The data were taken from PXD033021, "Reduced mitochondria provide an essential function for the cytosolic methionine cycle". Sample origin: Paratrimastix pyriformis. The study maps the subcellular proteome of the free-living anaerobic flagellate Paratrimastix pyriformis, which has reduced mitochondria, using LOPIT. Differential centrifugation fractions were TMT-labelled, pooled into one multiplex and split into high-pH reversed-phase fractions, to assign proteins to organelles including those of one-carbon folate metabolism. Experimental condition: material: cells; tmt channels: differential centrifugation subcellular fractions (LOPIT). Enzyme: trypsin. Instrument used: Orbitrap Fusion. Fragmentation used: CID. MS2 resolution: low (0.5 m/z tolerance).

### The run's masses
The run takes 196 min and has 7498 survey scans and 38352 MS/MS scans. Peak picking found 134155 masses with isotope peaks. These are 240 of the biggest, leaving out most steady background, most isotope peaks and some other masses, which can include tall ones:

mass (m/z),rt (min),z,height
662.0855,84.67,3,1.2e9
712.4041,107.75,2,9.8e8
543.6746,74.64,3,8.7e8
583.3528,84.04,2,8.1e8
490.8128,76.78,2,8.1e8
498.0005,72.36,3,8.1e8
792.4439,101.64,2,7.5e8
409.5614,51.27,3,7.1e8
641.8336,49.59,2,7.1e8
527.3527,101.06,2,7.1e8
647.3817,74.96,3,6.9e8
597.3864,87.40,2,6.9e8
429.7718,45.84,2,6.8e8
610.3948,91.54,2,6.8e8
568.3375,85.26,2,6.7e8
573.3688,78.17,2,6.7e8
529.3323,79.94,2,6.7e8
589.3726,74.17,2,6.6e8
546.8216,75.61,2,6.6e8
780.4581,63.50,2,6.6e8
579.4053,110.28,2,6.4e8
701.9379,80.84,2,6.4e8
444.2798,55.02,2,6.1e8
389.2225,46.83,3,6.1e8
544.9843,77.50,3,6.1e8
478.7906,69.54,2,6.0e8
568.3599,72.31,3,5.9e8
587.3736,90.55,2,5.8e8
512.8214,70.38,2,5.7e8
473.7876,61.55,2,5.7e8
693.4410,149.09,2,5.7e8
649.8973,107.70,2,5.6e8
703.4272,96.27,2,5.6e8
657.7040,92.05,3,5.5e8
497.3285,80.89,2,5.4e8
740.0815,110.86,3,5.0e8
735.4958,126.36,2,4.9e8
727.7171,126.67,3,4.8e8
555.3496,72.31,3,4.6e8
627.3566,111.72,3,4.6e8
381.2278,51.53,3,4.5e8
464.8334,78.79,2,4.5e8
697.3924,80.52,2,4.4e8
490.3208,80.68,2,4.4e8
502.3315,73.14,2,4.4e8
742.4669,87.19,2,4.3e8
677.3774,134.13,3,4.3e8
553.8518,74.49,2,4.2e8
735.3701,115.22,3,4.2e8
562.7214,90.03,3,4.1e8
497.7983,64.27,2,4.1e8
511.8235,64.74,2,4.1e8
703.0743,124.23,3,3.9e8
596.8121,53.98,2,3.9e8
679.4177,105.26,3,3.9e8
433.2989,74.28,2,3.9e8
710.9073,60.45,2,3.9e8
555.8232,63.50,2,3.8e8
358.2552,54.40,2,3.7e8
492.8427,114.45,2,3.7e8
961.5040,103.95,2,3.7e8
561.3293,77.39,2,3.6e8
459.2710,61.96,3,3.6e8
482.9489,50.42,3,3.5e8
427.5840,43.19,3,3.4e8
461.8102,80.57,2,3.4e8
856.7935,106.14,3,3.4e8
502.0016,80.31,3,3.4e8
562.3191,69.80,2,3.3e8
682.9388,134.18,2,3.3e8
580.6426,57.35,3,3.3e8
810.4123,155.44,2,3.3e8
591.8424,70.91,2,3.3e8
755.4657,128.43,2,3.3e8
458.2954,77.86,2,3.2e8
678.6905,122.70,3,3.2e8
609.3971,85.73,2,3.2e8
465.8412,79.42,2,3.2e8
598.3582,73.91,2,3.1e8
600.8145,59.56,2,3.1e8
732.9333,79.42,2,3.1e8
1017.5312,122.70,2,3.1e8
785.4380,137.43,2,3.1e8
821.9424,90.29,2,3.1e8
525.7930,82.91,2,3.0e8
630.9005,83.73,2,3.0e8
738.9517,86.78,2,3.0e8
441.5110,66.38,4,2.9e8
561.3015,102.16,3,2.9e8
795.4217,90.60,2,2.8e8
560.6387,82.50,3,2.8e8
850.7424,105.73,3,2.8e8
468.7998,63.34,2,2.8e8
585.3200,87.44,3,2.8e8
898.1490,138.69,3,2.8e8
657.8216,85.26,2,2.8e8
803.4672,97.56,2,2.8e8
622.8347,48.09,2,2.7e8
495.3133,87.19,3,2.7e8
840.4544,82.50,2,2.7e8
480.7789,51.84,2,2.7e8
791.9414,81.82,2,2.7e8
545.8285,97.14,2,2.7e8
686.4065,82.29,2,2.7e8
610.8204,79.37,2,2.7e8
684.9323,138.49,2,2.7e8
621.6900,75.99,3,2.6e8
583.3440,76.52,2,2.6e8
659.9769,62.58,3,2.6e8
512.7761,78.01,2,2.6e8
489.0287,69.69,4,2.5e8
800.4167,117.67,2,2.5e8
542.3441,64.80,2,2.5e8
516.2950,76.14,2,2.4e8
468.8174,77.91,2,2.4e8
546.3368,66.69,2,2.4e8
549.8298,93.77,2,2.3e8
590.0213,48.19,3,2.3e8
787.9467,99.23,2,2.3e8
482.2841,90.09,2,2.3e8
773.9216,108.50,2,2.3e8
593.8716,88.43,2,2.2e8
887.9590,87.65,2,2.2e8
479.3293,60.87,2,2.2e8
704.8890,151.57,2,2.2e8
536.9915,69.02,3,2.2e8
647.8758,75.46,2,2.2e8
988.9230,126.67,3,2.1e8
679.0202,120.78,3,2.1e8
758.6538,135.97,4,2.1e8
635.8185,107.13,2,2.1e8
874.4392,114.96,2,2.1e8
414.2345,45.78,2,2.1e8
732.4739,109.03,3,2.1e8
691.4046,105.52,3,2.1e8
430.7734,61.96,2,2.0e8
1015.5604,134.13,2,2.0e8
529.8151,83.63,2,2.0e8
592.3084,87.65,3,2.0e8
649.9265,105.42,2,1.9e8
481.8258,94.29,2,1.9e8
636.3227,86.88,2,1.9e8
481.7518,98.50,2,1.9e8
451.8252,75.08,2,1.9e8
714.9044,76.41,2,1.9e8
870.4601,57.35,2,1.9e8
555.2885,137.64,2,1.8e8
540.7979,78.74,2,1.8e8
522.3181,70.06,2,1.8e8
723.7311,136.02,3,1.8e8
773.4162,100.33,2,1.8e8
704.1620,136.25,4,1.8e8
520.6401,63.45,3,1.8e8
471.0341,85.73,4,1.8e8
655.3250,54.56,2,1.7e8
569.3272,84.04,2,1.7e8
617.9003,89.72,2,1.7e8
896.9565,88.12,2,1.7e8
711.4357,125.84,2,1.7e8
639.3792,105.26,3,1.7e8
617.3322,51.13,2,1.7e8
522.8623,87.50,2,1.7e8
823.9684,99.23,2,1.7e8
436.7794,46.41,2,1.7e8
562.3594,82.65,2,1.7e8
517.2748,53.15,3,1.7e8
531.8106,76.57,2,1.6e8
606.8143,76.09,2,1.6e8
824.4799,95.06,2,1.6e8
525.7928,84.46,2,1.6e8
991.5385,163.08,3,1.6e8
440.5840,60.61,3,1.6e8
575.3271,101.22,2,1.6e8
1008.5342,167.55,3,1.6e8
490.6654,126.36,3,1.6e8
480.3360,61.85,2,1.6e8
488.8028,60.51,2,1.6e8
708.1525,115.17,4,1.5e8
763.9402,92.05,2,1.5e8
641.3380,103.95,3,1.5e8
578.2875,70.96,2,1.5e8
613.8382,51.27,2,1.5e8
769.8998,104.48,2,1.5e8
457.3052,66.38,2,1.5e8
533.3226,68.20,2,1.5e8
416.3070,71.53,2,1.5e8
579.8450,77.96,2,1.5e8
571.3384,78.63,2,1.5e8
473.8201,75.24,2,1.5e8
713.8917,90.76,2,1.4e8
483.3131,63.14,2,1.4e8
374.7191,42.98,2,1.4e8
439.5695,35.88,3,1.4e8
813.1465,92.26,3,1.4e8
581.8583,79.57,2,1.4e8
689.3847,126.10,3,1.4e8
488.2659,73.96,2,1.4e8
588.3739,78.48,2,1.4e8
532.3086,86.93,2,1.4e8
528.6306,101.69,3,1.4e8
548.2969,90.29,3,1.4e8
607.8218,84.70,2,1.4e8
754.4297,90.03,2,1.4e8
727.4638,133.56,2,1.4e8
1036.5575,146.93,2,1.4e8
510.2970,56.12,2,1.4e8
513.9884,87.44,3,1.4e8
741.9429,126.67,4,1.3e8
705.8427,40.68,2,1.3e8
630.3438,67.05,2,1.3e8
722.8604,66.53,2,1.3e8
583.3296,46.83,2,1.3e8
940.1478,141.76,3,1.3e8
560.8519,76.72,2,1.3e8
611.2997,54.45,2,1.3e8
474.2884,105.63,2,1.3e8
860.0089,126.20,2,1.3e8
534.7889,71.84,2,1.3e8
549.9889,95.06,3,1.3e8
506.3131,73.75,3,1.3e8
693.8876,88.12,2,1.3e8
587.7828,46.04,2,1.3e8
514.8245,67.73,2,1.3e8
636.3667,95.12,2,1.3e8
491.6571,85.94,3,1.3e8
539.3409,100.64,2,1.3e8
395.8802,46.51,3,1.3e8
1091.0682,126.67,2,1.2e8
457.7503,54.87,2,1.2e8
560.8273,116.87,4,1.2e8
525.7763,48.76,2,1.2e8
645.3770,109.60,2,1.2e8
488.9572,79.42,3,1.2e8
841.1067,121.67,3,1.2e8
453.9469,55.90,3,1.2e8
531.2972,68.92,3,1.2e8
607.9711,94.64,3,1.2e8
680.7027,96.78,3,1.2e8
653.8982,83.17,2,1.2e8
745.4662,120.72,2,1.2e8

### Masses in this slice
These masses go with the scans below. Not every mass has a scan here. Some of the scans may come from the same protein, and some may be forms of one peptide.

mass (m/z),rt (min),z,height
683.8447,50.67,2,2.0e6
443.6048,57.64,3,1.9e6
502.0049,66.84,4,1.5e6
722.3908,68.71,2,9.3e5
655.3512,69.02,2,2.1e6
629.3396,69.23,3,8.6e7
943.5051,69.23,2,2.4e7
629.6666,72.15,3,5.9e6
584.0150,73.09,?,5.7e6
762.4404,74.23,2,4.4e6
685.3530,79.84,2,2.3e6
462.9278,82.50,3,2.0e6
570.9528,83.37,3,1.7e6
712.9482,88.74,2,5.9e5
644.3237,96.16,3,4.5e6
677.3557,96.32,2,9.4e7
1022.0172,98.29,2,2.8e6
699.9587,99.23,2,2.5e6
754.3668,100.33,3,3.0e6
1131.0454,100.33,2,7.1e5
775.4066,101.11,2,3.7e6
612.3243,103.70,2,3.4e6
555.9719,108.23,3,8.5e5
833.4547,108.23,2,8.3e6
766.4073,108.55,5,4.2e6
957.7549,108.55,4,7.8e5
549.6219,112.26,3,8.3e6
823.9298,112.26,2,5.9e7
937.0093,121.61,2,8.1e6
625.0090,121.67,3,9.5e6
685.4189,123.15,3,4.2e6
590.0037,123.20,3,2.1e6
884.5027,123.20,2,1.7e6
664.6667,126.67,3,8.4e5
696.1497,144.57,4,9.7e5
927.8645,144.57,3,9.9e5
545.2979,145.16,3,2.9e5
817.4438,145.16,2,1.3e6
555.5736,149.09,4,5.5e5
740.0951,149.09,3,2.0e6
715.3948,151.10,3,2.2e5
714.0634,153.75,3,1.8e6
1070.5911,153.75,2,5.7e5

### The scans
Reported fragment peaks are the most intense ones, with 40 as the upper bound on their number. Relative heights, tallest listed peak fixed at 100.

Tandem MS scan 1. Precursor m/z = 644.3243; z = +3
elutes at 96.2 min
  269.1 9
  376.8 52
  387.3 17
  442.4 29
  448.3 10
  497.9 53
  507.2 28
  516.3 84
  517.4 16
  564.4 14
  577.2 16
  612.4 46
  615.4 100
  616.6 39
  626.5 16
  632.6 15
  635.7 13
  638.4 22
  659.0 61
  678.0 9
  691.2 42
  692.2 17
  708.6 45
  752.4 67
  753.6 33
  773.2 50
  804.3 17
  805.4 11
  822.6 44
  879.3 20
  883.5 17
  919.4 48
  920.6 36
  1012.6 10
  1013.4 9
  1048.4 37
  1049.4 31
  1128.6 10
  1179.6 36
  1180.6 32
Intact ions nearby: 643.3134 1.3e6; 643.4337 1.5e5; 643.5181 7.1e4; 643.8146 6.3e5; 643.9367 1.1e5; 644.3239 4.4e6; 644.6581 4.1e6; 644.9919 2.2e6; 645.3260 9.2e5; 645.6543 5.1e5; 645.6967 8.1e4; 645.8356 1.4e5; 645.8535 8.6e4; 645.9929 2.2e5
Matched peaks:
  387.3 y3
  516.3 y4
  615.4 y5
  752.4 y6
  883.5 y7
  442.4 y7^2+
  1012.6 y8
  507.2 y8^2+
  564.4 y9^2+
  678.0 y11^2+
  448.3 b2
  577.2 b3
  691.2 b4
  804.3 b5
  919.4 b6
  1048.4 b7
  1179.6 b8
  659.0 b9^2+
  708.6 b10^2+
  773.2 b11^2+
  822.6 b12^2+
  879.3 b13^2+
  376.8 y9^3+ or y6^2+
  638.4 precursor-H2O^3+
  517.4 y4 isotope
  616.6 y5 isotope
  692.2 b4 isotope
  753.6 y6 isotope
  805.4 b5 isotope
  920.6 b6 isotope
  1049.4 b7 isotope
  1180.6 b8 isotope
ID: [+229.1629]-SMENLDEMHVEVIR, 0.99

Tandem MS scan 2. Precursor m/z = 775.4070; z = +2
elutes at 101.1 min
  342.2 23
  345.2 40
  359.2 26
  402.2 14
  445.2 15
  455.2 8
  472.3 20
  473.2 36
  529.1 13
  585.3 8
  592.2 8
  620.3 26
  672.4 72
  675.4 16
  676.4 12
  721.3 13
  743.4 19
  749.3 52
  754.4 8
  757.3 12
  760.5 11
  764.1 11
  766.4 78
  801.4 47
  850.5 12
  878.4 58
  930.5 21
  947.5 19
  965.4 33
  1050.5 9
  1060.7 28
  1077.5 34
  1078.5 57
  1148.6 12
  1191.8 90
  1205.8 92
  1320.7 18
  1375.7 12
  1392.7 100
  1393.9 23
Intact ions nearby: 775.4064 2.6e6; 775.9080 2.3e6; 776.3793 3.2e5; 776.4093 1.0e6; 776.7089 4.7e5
Matched peaks:
  359.2 y3
  472.3 y4
  585.3 y5
  672.4 y6
  801.4 y7
  930.5 y8
  1077.5 y9
  1148.6 y10
  1205.8 y11
  345.2 b1
  402.2 b2
  473.2 b3
  620.3 b4
  749.3 b5
  878.4 b6
  965.4 b7
  1078.5 b8
  1375.7 b11
  342.2 y3-NH3
  947.5 b7-H2O
  445.2 a3
  592.2 a4
  721.3 a5
  1050.5 a8
  766.4 precursor-H2O^2+
ID: [+229.1629]-DGAFEESILPSR, 0.99

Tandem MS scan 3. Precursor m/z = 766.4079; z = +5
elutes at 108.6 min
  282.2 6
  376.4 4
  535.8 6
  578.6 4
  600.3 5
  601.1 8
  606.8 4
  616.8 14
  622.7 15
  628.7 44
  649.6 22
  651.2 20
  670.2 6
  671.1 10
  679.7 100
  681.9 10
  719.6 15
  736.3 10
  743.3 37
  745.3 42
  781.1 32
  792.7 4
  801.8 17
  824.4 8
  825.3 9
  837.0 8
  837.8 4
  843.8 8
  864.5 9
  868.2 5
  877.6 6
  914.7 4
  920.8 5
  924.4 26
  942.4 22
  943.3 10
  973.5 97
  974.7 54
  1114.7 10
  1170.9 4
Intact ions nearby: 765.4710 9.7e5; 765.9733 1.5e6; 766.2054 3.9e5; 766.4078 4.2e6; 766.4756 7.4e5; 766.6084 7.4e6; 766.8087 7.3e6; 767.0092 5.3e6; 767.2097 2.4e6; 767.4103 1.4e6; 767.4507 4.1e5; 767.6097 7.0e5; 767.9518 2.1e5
Matched peaks:
  376.4 y1
  914.7 y6
  535.8 y7^2+
  600.3 y8^2+
  651.2 y9^2+
  679.7 y10^2+
  745.3 y11^2+
  837.0 y13^2+
  942.4 y15^2+
  628.7 y15^3+
  973.5 b16^2+
  649.6 b16^3+
  681.9 b17^3+
  719.6 b18^3+
  743.3 b19^3+
  1170.9 b20^2+
  781.1 b20^3+
  824.4 b21^3+
  843.8 b22^3+
ID: [+229.1629]-VAEHAEEQEHDDGGLVPLALMGTERPITQVK[+229.1629], 0.90

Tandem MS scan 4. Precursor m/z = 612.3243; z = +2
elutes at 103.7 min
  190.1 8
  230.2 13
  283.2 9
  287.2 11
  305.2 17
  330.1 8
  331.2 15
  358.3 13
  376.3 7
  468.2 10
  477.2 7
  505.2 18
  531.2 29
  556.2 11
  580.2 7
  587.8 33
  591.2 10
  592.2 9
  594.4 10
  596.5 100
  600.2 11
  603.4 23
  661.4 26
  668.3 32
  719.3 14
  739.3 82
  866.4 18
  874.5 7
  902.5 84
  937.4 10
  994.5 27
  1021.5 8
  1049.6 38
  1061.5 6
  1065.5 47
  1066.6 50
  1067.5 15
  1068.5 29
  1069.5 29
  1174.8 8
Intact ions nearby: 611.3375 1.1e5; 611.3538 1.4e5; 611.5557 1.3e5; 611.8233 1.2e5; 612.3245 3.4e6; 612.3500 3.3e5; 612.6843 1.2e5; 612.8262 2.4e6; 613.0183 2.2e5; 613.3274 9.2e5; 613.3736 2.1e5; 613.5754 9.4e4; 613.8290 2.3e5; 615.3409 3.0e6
Matched peaks:
  556.2 y4
  719.3 y5
  866.4 y6
  937.4 y7
  287.2 b1
  358.3 b2
  505.2 b3
  668.3 b4
  739.3 b5
  902.5 b6
  1049.6 b7
  305.2 y2-NH3
  468.2 y3-NH3
  330.1 a2
  477.2 a3
  874.5 a6
  1021.5 a7
  603.4 precursor-H2O^2+
ID: [+229.1629]-GAFYAYFR, 0.99

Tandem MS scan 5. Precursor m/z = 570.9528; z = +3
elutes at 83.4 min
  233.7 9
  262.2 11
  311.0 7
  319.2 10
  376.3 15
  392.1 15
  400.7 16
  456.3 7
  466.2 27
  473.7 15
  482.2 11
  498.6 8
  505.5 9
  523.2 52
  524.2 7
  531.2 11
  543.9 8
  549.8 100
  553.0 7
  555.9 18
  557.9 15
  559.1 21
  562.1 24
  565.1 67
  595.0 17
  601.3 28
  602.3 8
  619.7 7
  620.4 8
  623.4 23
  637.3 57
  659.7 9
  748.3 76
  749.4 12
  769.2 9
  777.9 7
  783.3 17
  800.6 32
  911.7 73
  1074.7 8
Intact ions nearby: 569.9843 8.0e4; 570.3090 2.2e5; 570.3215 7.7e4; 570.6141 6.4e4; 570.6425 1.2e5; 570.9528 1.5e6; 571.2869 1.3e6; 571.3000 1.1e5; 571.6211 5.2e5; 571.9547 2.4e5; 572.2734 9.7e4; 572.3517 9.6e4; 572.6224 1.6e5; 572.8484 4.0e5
Matched peaks:
  466.2 y4
  233.7 y4^2+
  523.2 y5
  262.2 y5^2+
  637.3 y6
  319.2 y6^2+
  400.7 y7^2+
  482.2 y8^2+
  555.9 y9^2+
  620.4 y10^2+
  601.3 b3
  748.3 b4
  456.3 b5^2+
  1074.7 b6
  595.0 b7^2+
  623.4 b8^2+
  769.2 b11^2+
  783.3 y7-NH3
  565.1 precursor-H2O^3+
  524.2 y5 isotope
  602.3 b3 isotope
  749.4 b4 isotope
ID: [+229.1629]-ELEFYYNGPGHR, 0.99

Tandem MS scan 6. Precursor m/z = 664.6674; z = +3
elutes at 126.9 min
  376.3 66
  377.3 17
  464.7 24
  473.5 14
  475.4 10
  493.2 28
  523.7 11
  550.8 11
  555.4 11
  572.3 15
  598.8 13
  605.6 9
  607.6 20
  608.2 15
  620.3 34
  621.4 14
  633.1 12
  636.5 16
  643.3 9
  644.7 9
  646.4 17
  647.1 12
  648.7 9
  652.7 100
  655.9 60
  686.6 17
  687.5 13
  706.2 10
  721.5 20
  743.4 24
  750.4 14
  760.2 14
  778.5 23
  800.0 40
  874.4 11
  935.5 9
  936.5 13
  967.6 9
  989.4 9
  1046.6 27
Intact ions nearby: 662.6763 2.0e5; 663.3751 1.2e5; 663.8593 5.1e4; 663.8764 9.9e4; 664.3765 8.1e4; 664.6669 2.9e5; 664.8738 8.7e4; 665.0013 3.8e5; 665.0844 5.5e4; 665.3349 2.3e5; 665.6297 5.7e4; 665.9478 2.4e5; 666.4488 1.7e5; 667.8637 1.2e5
Matched peaks:
  620.3 y6
  721.5 y7
  778.5 y8
  743.4 b4
  874.4 b5
  989.4 b6
  1046.6 b7
  572.3 b8^2+
  608.2 b9^2+
  636.5 b10^2+
  621.4 y6 isotope
ID: [+229.1629]-WDIVMN[+0.9840]GPAGTPYAGGR, 0.90

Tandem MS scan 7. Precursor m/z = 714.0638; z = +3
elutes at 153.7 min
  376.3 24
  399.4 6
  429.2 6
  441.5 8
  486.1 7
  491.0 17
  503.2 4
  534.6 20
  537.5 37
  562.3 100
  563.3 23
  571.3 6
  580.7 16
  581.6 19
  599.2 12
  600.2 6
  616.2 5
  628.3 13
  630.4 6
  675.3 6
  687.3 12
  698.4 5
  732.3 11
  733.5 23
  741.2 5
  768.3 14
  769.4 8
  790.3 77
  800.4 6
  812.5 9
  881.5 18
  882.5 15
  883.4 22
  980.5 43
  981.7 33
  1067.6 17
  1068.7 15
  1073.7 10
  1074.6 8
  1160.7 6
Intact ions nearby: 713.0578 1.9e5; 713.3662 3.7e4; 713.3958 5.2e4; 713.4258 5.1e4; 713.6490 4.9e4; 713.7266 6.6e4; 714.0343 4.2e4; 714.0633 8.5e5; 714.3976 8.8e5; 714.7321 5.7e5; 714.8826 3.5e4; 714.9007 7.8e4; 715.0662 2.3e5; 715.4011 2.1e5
Matched peaks:
  376.3 y1
  562.3 y2
  675.3 y3
  732.3 y4
  1073.7 y7
  537.5 y7^2+
  1160.7 y8
  580.7 y8^2+
  630.4 y9^2+
  687.3 y10^2+
  768.3 b4
  881.5 b5
  980.5 b6
  1067.6 b7
  534.6 b7^2+
  733.5 b11^2+
  790.3 b12^2+
  883.4 b13^2+
  563.3 y2 isotope
  769.4 b4 isotope
  981.7 b6 isotope
  1074.6 y7 isotope
ID: [+229.1629]-DFYIIVSPDEGIWK[+229.1629], 0.99

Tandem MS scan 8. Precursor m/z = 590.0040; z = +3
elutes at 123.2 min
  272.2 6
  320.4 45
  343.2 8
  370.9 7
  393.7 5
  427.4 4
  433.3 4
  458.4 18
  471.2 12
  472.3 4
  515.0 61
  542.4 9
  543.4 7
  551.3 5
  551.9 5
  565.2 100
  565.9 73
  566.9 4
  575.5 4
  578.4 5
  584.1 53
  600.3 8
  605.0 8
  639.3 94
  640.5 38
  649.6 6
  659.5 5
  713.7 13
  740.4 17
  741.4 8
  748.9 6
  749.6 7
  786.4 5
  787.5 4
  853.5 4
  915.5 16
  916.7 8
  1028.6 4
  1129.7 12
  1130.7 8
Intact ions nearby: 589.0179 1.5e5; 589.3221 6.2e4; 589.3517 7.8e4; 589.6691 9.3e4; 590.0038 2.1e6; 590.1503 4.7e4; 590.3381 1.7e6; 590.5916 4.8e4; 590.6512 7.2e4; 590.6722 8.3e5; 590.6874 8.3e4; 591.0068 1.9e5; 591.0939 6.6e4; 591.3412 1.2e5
Matched peaks:
  272.2 y2
  343.2 y3
  471.2 y5
  542.4 y6
  639.3 y7
  320.4 y7^2+
  740.4 y8
  370.9 y8^2+
  853.5 y9
  427.4 y9^2+
  600.3 b4
  786.4 b5
  915.5 b6
  458.4 b6^2+
  1028.6 b7
  515.0 b7^2+
  1129.7 b8
  565.2 b8^2+
  649.6 b10^2+
  713.7 b12^2+
  748.9 b13^2+
  605.0 b9-H2O^2+
  584.1 precursor-H2O^3+
  472.3 y5 isotope
  640.5 y7 isotope
  741.4 y8 isotope
  916.7 b6 isotope
  1130.7 b8 isotope
ID: [+229.1629]-SVALWELTPAGAAPR, 0.99

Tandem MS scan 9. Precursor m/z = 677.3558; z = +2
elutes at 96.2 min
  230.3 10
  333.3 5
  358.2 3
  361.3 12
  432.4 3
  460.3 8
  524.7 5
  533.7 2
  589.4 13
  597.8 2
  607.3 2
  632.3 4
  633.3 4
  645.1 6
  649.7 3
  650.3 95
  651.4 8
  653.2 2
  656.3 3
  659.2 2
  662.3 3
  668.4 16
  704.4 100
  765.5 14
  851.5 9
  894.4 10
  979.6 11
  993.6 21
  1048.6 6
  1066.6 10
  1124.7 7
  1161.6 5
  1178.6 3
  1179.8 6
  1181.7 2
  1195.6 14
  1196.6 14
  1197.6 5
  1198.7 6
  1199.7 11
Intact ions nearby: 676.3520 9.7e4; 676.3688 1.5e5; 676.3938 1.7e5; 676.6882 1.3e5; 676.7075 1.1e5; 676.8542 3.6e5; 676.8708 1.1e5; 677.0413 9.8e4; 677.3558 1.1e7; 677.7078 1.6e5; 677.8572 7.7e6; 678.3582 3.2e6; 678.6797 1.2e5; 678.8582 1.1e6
Matched peaks:
  650.3 y5
  765.5 y6
  894.4 y7
  993.6 y8
  361.3 b1
  460.3 b2
  589.4 b3
  704.4 b4
  851.5 b5
  979.6 b6
  1066.6 b7
  1179.8 b8
  358.2 y3-NH3
  632.3 y5-H2O
  1048.6 b7-H2O
  1161.6 b8-H2O
  333.3 a1
  432.4 a2
  668.4 precursor-H2O^2+
  651.4 y5 isotope
ID: [+229.1629]-MVEDFQSLR, 0.99

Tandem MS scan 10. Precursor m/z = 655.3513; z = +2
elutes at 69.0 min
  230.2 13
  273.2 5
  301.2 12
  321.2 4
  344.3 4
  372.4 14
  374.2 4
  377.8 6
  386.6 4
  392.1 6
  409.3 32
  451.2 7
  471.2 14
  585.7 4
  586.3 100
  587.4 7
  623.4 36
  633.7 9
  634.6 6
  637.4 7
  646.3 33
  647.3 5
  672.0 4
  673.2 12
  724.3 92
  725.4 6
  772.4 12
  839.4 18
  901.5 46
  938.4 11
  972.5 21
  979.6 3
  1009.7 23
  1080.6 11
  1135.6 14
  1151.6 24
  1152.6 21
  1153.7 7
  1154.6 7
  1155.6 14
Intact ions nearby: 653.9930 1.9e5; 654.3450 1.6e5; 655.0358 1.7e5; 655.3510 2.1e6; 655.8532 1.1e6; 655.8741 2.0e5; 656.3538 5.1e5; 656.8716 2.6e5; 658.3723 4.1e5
Matched peaks:
  409.3 y3
  637.4 y5
  724.3 y6
  839.4 y7
  938.4 y8
  1009.7 y9
  301.2 b1
  372.4 b2
  471.2 b3
  586.3 b4
  772.4 b6
  901.5 b7
  972.5 b8
  1135.6 b9
  321.2 y2-NH3
  392.1 y3-NH3
  273.2 a1
  344.3 a2
  646.3 precursor-H2O^2+
  587.4 b4 isotope
  725.4 y6 isotope
ID: [+229.1629]-AAVDSVEAYR, 0.99

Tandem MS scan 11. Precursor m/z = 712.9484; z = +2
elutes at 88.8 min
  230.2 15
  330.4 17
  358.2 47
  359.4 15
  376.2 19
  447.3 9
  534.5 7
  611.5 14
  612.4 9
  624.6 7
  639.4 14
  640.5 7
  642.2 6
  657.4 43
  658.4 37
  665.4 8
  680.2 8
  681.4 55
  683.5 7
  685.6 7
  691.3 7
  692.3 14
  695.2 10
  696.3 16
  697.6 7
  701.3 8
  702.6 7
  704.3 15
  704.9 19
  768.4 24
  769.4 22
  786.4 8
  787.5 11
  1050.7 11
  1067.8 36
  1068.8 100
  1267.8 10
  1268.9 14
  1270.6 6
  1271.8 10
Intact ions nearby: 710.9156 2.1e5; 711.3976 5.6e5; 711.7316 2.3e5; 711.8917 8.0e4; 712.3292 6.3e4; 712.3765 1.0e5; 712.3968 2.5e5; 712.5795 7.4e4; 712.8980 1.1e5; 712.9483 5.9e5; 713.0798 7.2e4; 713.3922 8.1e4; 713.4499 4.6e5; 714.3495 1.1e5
Matched peaks:
  376.2 y1
  447.3 y2
  657.4 y4
  786.4 y5
  1067.8 y8
  534.5 y8^2+
  358.2 b1
  639.4 b4
  768.4 b5
  1050.7 y8-NH3
  330.4 a1
  704.3 precursor-H2O^2+
  704.9 precursor-NH3^2+
  359.4 b1 isotope
ID: [+229.1629]-QPALEPLAK[+229.1629], 0.98

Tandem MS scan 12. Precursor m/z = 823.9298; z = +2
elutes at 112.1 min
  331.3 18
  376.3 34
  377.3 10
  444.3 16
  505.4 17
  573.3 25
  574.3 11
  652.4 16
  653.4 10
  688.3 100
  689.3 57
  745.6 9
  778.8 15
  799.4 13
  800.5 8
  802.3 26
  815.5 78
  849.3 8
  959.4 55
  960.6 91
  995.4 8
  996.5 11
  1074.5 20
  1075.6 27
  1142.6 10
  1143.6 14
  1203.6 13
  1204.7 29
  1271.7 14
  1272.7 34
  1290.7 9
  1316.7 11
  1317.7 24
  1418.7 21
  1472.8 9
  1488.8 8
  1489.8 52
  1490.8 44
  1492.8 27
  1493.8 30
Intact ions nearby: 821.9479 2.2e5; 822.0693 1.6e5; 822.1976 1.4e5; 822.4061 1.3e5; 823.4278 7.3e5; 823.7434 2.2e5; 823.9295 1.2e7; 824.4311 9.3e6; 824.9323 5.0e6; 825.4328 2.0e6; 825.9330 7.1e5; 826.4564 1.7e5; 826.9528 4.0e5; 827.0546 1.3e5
Matched peaks:
  376.3 y1
  505.4 y2
  652.4 y3
  799.4 y4
  959.4 y5
  1074.5 y6
  1203.6 y7
  1316.7 y8
  331.3 b1
  444.3 b2
  573.3 b3
  688.3 b4
  995.4 b6
  1142.6 b7
  1271.7 b8
  377.3 y1 isotope
  574.3 b3 isotope
  689.3 b4 isotope
  800.5 y4 isotope
ID: [+229.1629]-TIEDC[+57.0215]FFEK[+229.1629], 0.99

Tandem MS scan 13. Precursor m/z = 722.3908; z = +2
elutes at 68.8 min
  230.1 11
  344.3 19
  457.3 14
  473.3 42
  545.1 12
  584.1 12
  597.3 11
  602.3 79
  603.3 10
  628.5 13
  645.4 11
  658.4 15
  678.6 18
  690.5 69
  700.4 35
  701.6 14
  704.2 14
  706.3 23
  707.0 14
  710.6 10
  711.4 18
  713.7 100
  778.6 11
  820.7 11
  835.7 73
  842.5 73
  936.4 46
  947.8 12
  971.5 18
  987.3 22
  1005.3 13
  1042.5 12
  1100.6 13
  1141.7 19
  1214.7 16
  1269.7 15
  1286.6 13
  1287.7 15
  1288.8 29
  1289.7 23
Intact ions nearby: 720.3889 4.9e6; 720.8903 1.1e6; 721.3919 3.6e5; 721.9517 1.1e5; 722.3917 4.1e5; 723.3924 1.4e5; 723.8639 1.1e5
Matched peaks:
  473.3 y4
  602.3 y5
  987.3 y9
  1100.6 y10
  344.3 b1
  457.3 b2
  628.5 b4
  842.5 b6
  971.5 b7
  1042.5 b8
  1141.7 b9
  1269.7 b10
  700.4 y6-NH3
  713.7 precursor-H2O^2+
  603.3 y5 isotope
  701.6 y6-NH3 isotope
ID: [+229.1629]-NIGNVDEAVQR, 0.98

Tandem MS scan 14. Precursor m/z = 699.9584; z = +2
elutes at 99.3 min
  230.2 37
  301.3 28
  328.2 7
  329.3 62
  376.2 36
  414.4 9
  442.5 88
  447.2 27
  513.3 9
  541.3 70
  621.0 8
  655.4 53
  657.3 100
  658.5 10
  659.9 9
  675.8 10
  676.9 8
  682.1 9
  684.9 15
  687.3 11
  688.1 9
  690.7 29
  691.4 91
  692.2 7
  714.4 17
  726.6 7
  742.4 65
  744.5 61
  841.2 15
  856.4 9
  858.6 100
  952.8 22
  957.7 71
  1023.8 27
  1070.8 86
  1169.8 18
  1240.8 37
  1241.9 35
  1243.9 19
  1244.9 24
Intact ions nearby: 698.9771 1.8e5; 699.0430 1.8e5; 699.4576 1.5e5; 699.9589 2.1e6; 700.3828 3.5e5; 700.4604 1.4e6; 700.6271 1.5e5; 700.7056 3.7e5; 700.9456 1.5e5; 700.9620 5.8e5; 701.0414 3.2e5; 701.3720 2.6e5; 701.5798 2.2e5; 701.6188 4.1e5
Matched peaks:
  376.2 y1
  447.2 y2
  657.3 y4
  744.5 y5
  858.6 y6
  957.7 y7
  1070.8 y8
  329.3 b1
  442.5 b2
  541.3 b3
  655.4 b4
  742.4 b5
  952.8 b7
  1023.8 b8
  726.6 y5-H2O
  301.3 a1
  414.4 a2
  513.3 a3
  714.4 a5
  691.4 precursor-H2O^2+
  658.5 y4 isotope
ID: [+229.1629]-VLVNSPLAK[+229.1629], 0.99

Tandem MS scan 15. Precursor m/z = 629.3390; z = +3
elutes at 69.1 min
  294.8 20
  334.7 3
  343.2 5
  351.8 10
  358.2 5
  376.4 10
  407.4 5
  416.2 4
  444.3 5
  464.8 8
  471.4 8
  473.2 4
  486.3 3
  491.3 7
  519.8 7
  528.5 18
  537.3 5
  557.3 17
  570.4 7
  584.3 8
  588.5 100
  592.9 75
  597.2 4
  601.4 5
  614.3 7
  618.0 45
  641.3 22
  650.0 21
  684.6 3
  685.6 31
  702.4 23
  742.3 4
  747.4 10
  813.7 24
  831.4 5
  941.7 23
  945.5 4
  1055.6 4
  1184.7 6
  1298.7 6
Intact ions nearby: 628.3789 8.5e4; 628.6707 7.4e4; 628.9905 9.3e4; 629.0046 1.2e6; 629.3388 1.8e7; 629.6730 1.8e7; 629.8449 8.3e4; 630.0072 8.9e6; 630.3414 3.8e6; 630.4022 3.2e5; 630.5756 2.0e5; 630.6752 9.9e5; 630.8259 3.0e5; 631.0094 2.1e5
Matched peaks:
  376.4 y1
  491.3 y2
  588.5 y3
  294.8 y3^2+
  702.4 y4
  351.8 y4^2+
  831.4 y5
  945.5 y6
  537.3 y7^2+
  601.4 y8^2+
  444.3 b2
  557.3 b3
  685.6 b4
  813.7 b5
  941.7 b6
  471.4 b6^2+
  1055.6 b7
  1184.7 b8
  592.9 b8^2+
  1298.7 b9
  650.0 b9^2+
  570.4 y3-H2O
  684.6 y4-H2O
  528.5 b7^2+ or y7-H2O^2+
ID: [+229.1629]-DVLQQQNENPDK[+229.1629], 0.99

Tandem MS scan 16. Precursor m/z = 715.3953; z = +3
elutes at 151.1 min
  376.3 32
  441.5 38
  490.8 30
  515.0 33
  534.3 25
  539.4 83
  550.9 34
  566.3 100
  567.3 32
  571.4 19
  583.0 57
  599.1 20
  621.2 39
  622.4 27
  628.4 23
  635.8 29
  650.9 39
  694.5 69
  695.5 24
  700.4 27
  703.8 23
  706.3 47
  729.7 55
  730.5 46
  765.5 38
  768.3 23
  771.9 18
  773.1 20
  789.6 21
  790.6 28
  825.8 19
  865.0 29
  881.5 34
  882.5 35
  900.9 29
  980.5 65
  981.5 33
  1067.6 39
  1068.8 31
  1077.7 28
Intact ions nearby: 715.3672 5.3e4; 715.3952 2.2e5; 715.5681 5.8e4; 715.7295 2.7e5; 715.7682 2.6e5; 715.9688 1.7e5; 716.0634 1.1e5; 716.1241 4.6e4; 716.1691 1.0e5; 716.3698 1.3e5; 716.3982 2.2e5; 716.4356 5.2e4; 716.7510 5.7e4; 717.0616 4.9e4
Compared with scan 7, the neutral mass is about 3.99 Da heavier. The peaks in common include that scan's b4, b5, b7, b7^2+ and y1. Moved by the same mass, divided by the ion's charge: scan 7's y2 to 566.3, y7 to 1077.7, y7^2+ to 539.4.
Matched peaks:
  376.3 y1
  566.3 y2
  1077.7 y7
  539.4 y7^2+
  900.9 y13^2+
  768.3 b4
  881.5 b5
  1067.6 b7
  534.3 b7^2+
  490.8 y6^2+ or b6^2+
  583.0 y8^2+ or b8^2+
  980.5 y6 or b6
  567.3 y2 isotope
ID: [+229.1629]-DFYIIVSPDEGIW[+3.9949]K[+229.1629], 0.90

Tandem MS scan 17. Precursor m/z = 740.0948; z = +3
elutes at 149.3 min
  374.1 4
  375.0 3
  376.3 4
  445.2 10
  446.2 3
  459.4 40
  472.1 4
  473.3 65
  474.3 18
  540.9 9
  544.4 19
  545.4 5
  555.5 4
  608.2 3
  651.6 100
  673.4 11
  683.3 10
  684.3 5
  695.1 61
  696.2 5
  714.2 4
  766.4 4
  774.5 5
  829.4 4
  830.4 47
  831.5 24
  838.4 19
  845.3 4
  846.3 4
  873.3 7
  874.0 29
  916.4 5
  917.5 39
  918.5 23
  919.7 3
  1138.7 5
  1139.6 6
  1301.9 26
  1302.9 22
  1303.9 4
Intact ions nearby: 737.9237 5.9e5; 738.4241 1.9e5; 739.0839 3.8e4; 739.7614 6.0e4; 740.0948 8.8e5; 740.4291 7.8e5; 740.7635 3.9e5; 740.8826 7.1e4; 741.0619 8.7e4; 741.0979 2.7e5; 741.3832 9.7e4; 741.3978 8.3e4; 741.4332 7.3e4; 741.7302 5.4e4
Matched peaks:
  376.3 y1
  473.3 y2
  544.4 y3
  673.4 y4
  917.5 y6
  459.4 y6^2+
  540.9 y7^2+
  695.1 y10^2+
  555.5 b3
  683.3 b4
  830.4 b5
  1138.7 b8
  1301.9 b9
  651.6 b9^2+
  838.4 b12^2+
  474.3 y2 isotope
  545.4 y3 isotope
  684.3 b4 isotope
  831.5 b5 isotope
  918.5 y6 isotope
  1302.9 b9 isotope
ID: [+229.1629]-LLVQFPPNYPFEAPK[+229.1629], 0.99

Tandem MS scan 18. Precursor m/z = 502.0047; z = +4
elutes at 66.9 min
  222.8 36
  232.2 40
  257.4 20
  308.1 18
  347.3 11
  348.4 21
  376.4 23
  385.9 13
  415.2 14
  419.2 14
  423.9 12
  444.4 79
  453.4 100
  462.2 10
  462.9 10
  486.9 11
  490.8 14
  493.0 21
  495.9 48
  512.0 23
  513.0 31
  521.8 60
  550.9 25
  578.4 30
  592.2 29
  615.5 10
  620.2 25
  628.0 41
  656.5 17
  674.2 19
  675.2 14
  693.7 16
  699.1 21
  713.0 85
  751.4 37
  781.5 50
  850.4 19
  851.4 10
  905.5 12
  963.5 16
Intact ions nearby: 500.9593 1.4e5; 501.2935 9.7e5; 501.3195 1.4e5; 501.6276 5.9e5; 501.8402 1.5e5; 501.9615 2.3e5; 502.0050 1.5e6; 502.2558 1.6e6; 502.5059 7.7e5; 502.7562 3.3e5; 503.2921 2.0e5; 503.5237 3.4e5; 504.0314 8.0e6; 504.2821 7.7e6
Matched peaks:
  232.2 y2
  347.3 y3
  222.8 y4^2+
  905.5 y8
  453.4 y8^2+
  521.8 y9^2+
  578.4 y10^2+
  385.9 y10^3+
  628.0 y11^2+
  419.2 y11^3+
  693.7 y12^2+
  462.9 y12^3+
  620.2 b3
  751.4 b4
  376.4 b4^2+
  850.4 b5
  963.5 b6
  550.9 b7^2+
  656.5 b9^2+
  713.0 b10^2+
  781.5 b11^2+
  444.4 y4 or y8-H2O^2+
  851.4 b5 isotope
ID: [+229.1629]-C[+57.0215]ETMVLHPNLHPDGR, 0.99

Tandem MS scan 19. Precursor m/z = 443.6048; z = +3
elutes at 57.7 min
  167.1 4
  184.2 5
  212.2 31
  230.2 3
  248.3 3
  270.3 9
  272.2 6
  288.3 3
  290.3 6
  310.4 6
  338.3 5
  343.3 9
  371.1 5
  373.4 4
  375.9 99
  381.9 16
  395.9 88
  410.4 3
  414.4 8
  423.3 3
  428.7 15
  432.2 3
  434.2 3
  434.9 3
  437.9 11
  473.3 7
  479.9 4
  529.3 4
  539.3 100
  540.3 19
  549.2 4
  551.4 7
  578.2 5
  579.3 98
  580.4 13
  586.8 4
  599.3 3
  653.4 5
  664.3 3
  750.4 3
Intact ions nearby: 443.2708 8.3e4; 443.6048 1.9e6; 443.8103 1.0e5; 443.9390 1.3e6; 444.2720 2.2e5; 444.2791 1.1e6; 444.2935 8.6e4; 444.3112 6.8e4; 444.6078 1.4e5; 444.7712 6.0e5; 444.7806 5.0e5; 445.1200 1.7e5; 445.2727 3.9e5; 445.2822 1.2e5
Matched peaks:
  272.2 y2
  539.3 y5
  270.3 y5^2+
  653.4 y6
  750.4 y7
  375.9 y7^2+
  343.3 b1
  579.3 b3
  290.3 b3^2+
  395.9 b5^2+
  479.9 b7^2+
  529.3 b8^2+
  414.4 a2
  551.4 a3
  437.9 precursor-H2O^3+
  540.3 y5 isotope
  580.4 b3 isotope
ID: [+229.1629]-LVHPNPAVPR, 0.99

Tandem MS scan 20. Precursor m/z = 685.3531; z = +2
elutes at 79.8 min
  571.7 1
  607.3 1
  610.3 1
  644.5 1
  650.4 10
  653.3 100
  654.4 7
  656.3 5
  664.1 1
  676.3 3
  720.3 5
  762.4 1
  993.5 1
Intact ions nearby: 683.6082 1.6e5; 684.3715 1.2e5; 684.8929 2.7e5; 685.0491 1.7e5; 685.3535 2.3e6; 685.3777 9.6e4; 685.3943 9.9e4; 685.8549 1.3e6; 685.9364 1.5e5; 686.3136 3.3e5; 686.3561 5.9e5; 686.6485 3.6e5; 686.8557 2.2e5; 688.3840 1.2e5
Matched peaks:
  650.4 y5
  720.3 b4
  676.3 precursor-H2O^2+
ID: [+229.1629]-M[+15.9949]VEDFQSLR, 0.90

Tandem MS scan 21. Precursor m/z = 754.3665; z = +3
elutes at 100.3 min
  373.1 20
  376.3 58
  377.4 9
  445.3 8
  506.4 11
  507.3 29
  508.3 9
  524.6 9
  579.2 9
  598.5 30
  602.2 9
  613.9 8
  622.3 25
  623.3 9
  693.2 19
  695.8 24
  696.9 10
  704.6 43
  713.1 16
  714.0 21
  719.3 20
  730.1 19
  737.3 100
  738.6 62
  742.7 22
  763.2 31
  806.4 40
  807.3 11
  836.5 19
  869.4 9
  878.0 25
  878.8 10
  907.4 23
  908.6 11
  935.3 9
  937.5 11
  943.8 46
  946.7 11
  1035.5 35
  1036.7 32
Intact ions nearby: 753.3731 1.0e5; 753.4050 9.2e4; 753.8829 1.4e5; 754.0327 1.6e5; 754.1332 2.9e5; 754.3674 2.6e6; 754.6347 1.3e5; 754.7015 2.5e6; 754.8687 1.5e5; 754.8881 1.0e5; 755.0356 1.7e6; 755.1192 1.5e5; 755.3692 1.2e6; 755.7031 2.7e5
Matched peaks:
  376.3 y1
  507.3 y2
  622.3 y3
  737.3 y4
  836.5 y5
  937.5 y6
  613.9 y8^2+
  579.2 b3
  693.2 b4
  806.4 b5
  907.4 b6
  1035.5 b7
  598.5 b8^2+
  763.2 b11^2+
  878.0 b13^2+
  943.8 b14^2+
  719.3 y10-H2O^2+ or y4-H2O
  377.4 y1 isotope
  623.3 y3 isotope
  807.3 b5 isotope
  908.6 b6 isotope
ID: [+229.1629]-DYANLTQC[+57.0215]ETVDDMK[+229.1629], 0.99

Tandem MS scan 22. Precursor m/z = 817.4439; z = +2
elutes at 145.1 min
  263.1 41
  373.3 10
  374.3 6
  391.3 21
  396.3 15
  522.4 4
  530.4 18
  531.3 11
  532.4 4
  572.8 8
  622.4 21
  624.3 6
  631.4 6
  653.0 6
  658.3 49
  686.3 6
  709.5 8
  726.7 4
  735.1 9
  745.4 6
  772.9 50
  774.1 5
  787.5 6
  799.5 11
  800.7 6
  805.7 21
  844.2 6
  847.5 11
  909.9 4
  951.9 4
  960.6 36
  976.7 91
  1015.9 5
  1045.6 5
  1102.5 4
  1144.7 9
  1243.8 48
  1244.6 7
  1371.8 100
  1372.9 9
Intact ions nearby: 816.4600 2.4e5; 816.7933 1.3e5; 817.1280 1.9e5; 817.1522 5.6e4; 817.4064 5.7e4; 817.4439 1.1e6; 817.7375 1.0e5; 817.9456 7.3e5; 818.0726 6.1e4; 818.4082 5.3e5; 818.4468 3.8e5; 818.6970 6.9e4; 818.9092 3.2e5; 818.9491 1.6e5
Matched peaks:
  263.1 y2
  391.3 y3
  658.3 y6
  787.5 y7
  847.5 b6
  976.7 b7
  1144.7 b9
  1243.8 b10
  1371.8 b11
  373.3 y3-H2O
  1045.6 a8
  1244.6 b10 isotope
  1372.9 b11 isotope
ID: [+229.1629]-SFLAQAEPAVQPF, 0.90

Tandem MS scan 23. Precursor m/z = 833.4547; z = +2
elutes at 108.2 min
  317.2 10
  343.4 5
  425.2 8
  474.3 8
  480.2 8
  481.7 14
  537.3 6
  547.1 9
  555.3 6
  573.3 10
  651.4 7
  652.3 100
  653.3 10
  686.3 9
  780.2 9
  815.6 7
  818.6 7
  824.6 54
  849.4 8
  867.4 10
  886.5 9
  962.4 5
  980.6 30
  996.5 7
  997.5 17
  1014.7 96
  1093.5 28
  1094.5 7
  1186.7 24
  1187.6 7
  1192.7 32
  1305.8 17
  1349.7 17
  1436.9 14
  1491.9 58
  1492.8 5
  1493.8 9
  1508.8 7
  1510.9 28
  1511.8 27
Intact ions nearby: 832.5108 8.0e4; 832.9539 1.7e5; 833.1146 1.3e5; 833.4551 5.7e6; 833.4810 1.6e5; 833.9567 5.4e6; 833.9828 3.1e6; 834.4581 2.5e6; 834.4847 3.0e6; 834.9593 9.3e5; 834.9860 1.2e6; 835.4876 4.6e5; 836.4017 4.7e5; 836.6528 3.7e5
Matched peaks:
  474.3 y4
  573.3 y5
  686.3 y6
  886.5 y8
  1014.7 y9
  1186.7 y11
  1349.7 y12
  317.2 b1
  480.2 b2
  537.3 b3
  652.3 b4
  780.2 b5
  867.4 b6
  980.6 b7
  1093.5 b8
  1192.7 b9
  1305.8 b10
  1491.9 b12
  555.3 y5-H2O
  996.5 y9-H2O
  997.5 y9-NH3
  849.4 b6-H2O
  962.4 b7-H2O
  824.6 precursor-H2O^2+
  653.3 b4 isotope
  1094.5 b8 isotope
  1187.6 y11 isotope
  1492.8 b12 isotope
ID: [+229.1629]-SYGDQSLLVIADR, 0.99

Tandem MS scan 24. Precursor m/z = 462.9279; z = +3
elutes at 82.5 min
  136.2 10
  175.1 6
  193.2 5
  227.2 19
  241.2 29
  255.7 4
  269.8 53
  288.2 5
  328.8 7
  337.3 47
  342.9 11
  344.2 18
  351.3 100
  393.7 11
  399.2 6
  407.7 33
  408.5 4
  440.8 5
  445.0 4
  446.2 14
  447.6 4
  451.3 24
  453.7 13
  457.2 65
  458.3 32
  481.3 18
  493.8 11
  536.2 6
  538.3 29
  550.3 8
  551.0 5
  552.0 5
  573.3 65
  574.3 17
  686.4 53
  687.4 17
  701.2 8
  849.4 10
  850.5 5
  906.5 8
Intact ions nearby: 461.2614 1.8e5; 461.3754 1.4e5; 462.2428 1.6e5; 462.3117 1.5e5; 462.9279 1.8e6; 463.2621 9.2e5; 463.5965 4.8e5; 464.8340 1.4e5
Matched peaks:
  175.1 y1
  288.2 y2
  458.3 y4
  573.3 y5
  686.4 y6
  849.4 y7
  906.5 y8
  453.7 y8^2+
  344.2 b1
  481.3 b2
  241.2 b2^2+
  538.3 b3
  269.8 b3^2+
  701.2 b4
  351.3 b4^2+
  407.7 b5^2+
  493.8 b7^2+
  550.3 b8^2+
  457.2 precursor-H2O^3+
  136.2 imm Y
  574.3 y5 isotope
  687.4 y6 isotope
  850.5 y7 isotope
ID: [+229.1629]-NHGYLDGLLR, 0.99

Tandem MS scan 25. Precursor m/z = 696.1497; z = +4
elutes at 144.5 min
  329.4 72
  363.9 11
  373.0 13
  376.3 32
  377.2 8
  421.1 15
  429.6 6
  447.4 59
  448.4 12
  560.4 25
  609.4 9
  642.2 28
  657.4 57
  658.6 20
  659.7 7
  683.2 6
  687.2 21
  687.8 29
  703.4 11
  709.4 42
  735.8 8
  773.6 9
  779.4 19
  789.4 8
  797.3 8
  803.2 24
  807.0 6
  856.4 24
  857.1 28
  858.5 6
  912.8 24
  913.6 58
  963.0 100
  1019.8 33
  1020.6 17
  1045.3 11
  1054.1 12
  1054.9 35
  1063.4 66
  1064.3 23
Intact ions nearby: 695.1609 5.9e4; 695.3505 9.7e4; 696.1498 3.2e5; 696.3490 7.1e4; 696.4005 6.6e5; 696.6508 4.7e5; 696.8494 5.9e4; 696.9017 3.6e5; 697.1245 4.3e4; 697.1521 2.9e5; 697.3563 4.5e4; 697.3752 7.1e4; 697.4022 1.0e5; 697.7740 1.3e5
Compared with scan 14, this peptide measures about 1382.67 Da heavier. Recurring here: scan 14's y1, y2 and y4.
Matched peaks:
  376.3 y1
  447.4 y2
  560.4 y3
  657.4 y4
  329.4 y4^2+
  373.0 y5^2+
  642.2 y10^2+
  609.4 y14^3+
  789.4 b5
  807.0 b12^2+
  856.4 b13^2+
  1019.8 b16^2+
  1063.4 b17^2+
  1054.1 b17-H2O^2+
  377.2 y1 isotope
  448.4 y2 isotope
  658.6 y4 isotope
ID: [+229.1629]-C[+57.0215]VAQTPAELYHLVLVNSPLAK[+229.1629], 0.99

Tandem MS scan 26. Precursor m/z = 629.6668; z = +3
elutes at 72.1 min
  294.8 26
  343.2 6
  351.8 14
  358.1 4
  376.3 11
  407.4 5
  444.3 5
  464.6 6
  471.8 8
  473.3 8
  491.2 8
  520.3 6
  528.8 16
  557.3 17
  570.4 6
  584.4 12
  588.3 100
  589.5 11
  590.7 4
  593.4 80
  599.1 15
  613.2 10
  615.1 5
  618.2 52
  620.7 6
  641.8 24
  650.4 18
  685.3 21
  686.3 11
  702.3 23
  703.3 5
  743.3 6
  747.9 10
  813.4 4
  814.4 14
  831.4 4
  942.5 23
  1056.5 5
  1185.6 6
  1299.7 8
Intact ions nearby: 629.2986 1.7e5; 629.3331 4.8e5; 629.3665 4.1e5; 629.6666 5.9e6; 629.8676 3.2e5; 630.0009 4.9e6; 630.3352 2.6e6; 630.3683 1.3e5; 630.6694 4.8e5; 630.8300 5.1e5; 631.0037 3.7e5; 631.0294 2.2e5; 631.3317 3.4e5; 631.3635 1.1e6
Matched peaks:
  376.3 y1
  491.2 y2
  588.3 y3
  294.8 y3^2+
  702.3 y4
  351.8 y4^2+
  831.4 y5
  444.3 b2
  557.3 b3
  685.3 b4
  814.4 b5
  942.5 b6
  471.8 b6^2+
  1056.5 b7
  1185.6 b8
  593.4 b8^2+
  1299.7 b9
  650.4 b9^2+
  358.1 y1-H2O
  570.4 y3-H2O
  813.4 y5-H2O
  584.4 b8-H2O^2+
  473.3 y6^2+ or y2-H2O
  641.8 b9-H2O^2+ or b9-NH3^2+
  589.5 y3 isotope
  686.3 b4 isotope
  703.3 y4 isotope
ID: [+229.1629]-DVLQQ[+0.9840]QNENPDK[+229.1629], 0.35; [+229.1629]-DVLQQQ[+0.9840]NENPDK[+229.1629], 0.35; [+229.1629]-DVLQ[+0.9840]QQNENPDK[+229.1629], 0.30
The peaks do not settle the modification site.

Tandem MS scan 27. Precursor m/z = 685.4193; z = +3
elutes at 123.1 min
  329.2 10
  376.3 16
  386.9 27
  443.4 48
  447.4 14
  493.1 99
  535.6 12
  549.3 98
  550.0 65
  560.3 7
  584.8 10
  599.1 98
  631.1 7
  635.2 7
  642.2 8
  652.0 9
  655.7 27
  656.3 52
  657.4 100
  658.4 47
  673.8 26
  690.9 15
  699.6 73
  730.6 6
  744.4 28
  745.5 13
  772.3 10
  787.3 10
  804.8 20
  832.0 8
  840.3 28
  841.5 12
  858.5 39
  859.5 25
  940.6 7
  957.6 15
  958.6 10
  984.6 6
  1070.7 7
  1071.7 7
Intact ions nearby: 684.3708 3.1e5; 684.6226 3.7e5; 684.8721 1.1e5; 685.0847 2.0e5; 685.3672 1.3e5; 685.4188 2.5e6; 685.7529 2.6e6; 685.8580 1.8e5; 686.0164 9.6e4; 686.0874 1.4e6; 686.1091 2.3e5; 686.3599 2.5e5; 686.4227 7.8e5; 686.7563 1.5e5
Relative to scan 14, the neutral mass is about 655.33 Da heavier. Recurring here: scan 14's y1, y2, y4, y5, y6, y7 and y8. Moved by the same mass: scan 14's b1 to 984.6 (b6 here).
Matched peaks:
  376.3 y1
  447.4 y2
  560.3 y3
  657.4 y4
  329.2 y4^2+
  744.4 y5
  858.5 y6
  957.6 y7
  1070.7 y8
  535.6 y8^2+
  642.2 y10^2+
  635.2 b3
  772.3 b4
  386.9 b4^2+
  443.4 b5^2+
  984.6 b6
  493.1 b6^2+
  549.3 b7^2+
  599.1 b8^2+
  656.3 b9^2+
  699.6 b10^2+
  804.8 b12^2+
  940.6 y7-NH3
  690.9 b10-NH3^2+ or b10-H2O^2+
  658.4 y4 isotope
  745.5 y5 isotope
  859.5 y6 isotope
  958.6 y7 isotope
ID: [+229.1629]-ELYHLVLVNSPLAK[+229.1629], 0.99

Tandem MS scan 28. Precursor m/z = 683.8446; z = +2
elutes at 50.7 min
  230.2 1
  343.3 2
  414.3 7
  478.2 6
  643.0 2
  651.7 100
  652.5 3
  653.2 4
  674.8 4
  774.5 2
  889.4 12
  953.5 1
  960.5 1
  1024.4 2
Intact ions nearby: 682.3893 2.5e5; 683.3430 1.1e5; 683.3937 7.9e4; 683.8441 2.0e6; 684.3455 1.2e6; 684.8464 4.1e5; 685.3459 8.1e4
Matched peaks:
  478.2 y4
  1024.4 y10
  343.3 b1
  414.3 b2
  774.5 b6
  889.4 b7
  674.8 precursor-H2O^2+
ID: [+229.1629]-LASGSEDGM[+15.9949]VR, 0.90

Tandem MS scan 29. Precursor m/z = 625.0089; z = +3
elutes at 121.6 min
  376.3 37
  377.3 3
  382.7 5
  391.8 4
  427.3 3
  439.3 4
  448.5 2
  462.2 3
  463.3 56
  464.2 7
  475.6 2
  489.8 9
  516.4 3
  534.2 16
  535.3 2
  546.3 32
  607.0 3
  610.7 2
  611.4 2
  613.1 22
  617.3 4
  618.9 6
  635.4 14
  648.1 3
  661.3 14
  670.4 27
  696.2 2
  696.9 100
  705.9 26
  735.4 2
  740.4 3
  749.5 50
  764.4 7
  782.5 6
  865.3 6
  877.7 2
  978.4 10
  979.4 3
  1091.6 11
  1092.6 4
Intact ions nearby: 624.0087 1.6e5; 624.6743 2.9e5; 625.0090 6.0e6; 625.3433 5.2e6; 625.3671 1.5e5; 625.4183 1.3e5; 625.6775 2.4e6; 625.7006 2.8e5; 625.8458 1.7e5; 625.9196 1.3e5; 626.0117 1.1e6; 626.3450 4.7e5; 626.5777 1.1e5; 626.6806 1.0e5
Matched peaks:
  376.3 y1
  463.3 y2
  534.2 y3
  635.4 y4
  782.5 y5
  391.8 y5^2+
  448.5 y6^2+
  865.3 b6
  978.4 b7
  489.8 b7^2+
  1091.6 b8
  546.3 b8^2+
  670.4 b10^2+
  705.9 b11^2+
  749.5 b12^2+
  516.4 y3-H2O
  617.3 y4-H2O
  764.4 y5-H2O
  439.3 y6-H2O^2+
  661.3 b10-H2O^2+
  696.9 b11-H2O^2+
  464.2 y2 isotope
  535.3 y3 isotope
  979.4 b7 isotope
  1092.6 b8 isotope
ID: [+229.1629]-FNSDGDILFTASK[+229.1629], 0.99

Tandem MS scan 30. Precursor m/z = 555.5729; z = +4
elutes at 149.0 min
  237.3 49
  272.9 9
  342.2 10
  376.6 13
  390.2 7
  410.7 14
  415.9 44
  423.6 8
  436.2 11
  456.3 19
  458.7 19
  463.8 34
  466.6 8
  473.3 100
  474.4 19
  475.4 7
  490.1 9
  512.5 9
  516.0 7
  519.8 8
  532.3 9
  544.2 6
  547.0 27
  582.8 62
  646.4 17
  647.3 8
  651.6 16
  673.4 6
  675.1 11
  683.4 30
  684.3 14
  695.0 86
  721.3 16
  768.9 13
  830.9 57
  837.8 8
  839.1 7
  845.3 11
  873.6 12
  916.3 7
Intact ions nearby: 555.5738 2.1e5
Matched peaks:
  473.3 y2
  237.3 y2^2+
  544.2 y3
  272.9 y3^2+
  673.4 y4
  410.7 y5^2+
  646.4 y9^2+
  695.0 y10^2+
  768.9 y11^2+
  683.4 b4
  415.9 b5^2+
  651.6 b9^2+
  837.8 b12^2+
  456.3 b2 or y2-NH3
  474.4 y2 isotope
  684.3 b4 isotope
ID: [+229.1629]-LLVQFPPNYPFEAPK[+229.1629] selected as M+1, 0.99

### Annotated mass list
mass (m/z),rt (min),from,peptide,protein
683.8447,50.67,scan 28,[+229.1629]-LASGSEDGM[+15.9949]VR,Serine-threonine kinase receptor-associated protein (A0ABQ8UG32)
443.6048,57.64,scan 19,[+229.1629]-LVHPNPAVPR,NEDD8-conjugating enzyme UBC12 (A0ABQ8UCW9)
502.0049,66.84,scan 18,[+229.1629]-C[+57.0215]ETMVLHPNLHPDGR,NEDD8-conjugating enzyme UBC12 (A0ABQ8UCW9)
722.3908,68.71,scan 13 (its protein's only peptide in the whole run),[+229.1629]-NIGNVDEAVQR,DnaJ subfamily C member 21 (A0ABQ8UIN9) (rests on one peptide)
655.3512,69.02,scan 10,[+229.1629]-AAVDSVEAYR,V-type proton ATPase subunit (A0ABQ8UM46)
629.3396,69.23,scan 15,[+229.1629]-DVLQQQNENPDK[+229.1629],V-type proton ATPase subunit (A0ABQ8UM46)
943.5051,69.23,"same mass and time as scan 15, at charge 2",[+229.1629]-DVLQQQNENPDK[+229.1629],V-type proton ATPase subunit (A0ABQ8UM46)
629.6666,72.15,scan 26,[+229.1629]-DVLQQ[+0.9840]QNENPDK[+229.1629] (site uncertain),V-type proton ATPase subunit (A0ABQ8UM46)
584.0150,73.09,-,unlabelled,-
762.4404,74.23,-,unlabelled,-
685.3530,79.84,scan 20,[+229.1629]-M[+15.9949]VEDFQSLR,V-type proton ATPase subunit (A0ABQ8UM46)
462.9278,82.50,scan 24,[+229.1629]-NHGYLDGLLR,V-type proton ATPase subunit (A0ABQ8UM46)
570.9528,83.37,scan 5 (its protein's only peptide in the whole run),[+229.1629]-ELEFYYNGPGHR,Uncharacterized protein (A0ABQ8UAZ2) (rests on one peptide)
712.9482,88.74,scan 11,[+229.1629]-QPALEPLAK[+229.1629],V-type proton ATPase subunit (A0ABQ8UM46)
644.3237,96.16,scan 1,[+229.1629]-SMENLDEMHVEVIR,V-type proton ATPase subunit (A0ABQ8UM46)
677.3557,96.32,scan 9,[+229.1629]-MVEDFQSLR,V-type proton ATPase subunit (A0ABQ8UM46)
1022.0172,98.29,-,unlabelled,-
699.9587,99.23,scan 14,[+229.1629]-VLVNSPLAK[+229.1629],V-type proton ATPase subunit (A0ABQ8UM46)
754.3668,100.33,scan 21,[+229.1629]-DYANLTQC[+57.0215]ETVDDMK[+229.1629],V-type proton ATPase subunit (A0ABQ8UM46)
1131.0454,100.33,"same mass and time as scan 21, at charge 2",[+229.1629]-DYANLTQC[+57.0215]ETVDDMK[+229.1629],V-type proton ATPase subunit (A0ABQ8UM46)
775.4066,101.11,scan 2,[+229.1629]-DGAFEESILPSR,At4g15545-like C-terminal domain-containing protein (A0ABQ8URG9)
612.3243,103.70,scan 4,[+229.1629]-GAFYAYFR,V-type proton ATPase subunit (A0ABQ8UM46)
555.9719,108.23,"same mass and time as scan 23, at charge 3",[+229.1629]-SYGDQSLLVIADR,Serine-threonine kinase receptor-associated protein (A0ABQ8UG32)
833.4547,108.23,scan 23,[+229.1629]-SYGDQSLLVIADR,Serine-threonine kinase receptor-associated protein (A0ABQ8UG32)
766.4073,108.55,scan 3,[+229.1629]-VAEHAEEQEHDDGGLVPLALMGTERPITQVK[+229.1629],Serine-threonine kinase receptor-associated protein (A0ABQ8UG32)
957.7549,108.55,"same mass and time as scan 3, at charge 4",[+229.1629]-VAEHAEEQEHDDGGLVPLALMGTERPITQVK[+229.1629],Serine-threonine kinase receptor-associated protein (A0ABQ8UG32)
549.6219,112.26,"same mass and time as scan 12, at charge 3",[+229.1629]-TIEDC[+57.0215]FFEK[+229.1629],V-type proton ATPase subunit (A0ABQ8UM46)
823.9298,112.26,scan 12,[+229.1629]-TIEDC[+57.0215]FFEK[+229.1629],V-type proton ATPase subunit (A0ABQ8UM46)
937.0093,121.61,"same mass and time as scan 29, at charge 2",[+229.1629]-FNSDGDILFTASK[+229.1629],Serine-threonine kinase receptor-associated protein (A0ABQ8UG32)
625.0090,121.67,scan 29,[+229.1629]-FNSDGDILFTASK[+229.1629],Serine-threonine kinase receptor-associated protein (A0ABQ8UG32)
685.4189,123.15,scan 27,[+229.1629]-ELYHLVLVNSPLAK[+229.1629],V-type proton ATPase subunit (A0ABQ8UM46)
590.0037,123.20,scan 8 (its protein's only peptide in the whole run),[+229.1629]-SVALWELTPAGAAPR,Uncharacterized protein (A0ABQ8U8W0) (rests on one peptide)
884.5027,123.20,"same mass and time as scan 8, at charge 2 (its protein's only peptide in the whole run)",[+229.1629]-SVALWELTPAGAAPR,Uncharacterized protein (A0ABQ8U8W0) (rests on one peptide)
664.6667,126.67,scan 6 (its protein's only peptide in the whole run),[+229.1629]-WDIVMN[+0.9840]GPAGTPYAGGR,Ubiquitin-conjugating enzyme e2 d e (A0ABQ8UF62) (rests on one peptide)
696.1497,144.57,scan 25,[+229.1629]-C[+57.0215]VAQTPAELYHLVLVNSPLAK[+229.1629],V-type proton ATPase subunit (A0ABQ8UM46)
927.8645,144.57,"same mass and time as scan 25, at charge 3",[+229.1629]-C[+57.0215]VAQTPAELYHLVLVNSPLAK[+229.1629],V-type proton ATPase subunit (A0ABQ8UM46)
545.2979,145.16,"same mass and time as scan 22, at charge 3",[+229.1629]-SFLAQAEPAVQPF,At4g15545-like C-terminal domain-containing protein (A0ABQ8URG9)
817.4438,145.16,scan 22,[+229.1629]-SFLAQAEPAVQPF,At4g15545-like C-terminal domain-containing protein (A0ABQ8URG9)
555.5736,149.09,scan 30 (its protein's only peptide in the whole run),[+229.1629]-LLVQFPPNYPFEAPK[+229.1629] selected as M+1,Ubiquitin-conjugating enzyme e2 d e (A0ABQ8UF62) (rests on one peptide)
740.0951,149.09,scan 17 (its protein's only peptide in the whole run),[+229.1629]-LLVQFPPNYPFEAPK[+229.1629],Ubiquitin-conjugating enzyme e2 d e (A0ABQ8UF62) (rests on one peptide)
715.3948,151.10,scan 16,[+229.1629]-DFYIIVSPDEGIW[+3.9949]K[+229.1629],NEDD8-conjugating enzyme UBC12 (A0ABQ8UCW9)
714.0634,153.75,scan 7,[+229.1629]-DFYIIVSPDEGIWK[+229.1629],NEDD8-conjugating enzyme UBC12 (A0ABQ8UCW9)
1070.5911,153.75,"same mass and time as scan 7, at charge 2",[+229.1629]-DFYIIVSPDEGIWK[+229.1629],NEDD8-conjugating enzyme UBC12 (A0ABQ8UCW9)

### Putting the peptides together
- Scans 1, 4, 9, 10, 11, 12, 14, 15, 20, 21, 24, 25, 26 and 27: 12 peptides of V-type proton ATPase subunit (PAPYR_3653, A0ABQ8UM46). These scans cover residues 7-16, 27-41, 73-90, 144-164, 171-184, 308-338 and 354-361 of its 392 residues.
- Scans 2 and 22: 2 peptides of At4g15545-like C-terminal domain-containing protein (PAPYR_2769, A0ABQ8URG9). These scans cover residues 110-122 and 141-152 of its 340 residues.
- Scans 3, 23, 28 and 29: 4 peptides of Serine-threonine kinase receptor-associated protein (PAPYR_8523, A0ABQ8UG32). These scans cover residues 9-52, 124-136 and 290-300 of its 360 residues.
- Scans 6, 17 and 30: 2 peptides of Ubiquitin-conjugating enzyme e2 d e (PAPYR_8936, A0ABQ8UF62). These scans cover residues 35-51 and 54-68 of its 151 residues.
- Scans 7, 16, 18 and 19: 3 peptides of NEDD8-conjugating enzyme UBC12 (PAPYR_7499, A0ABQ8UCW9). These scans cover residues 52-75 and 98-112 of its 190 residues.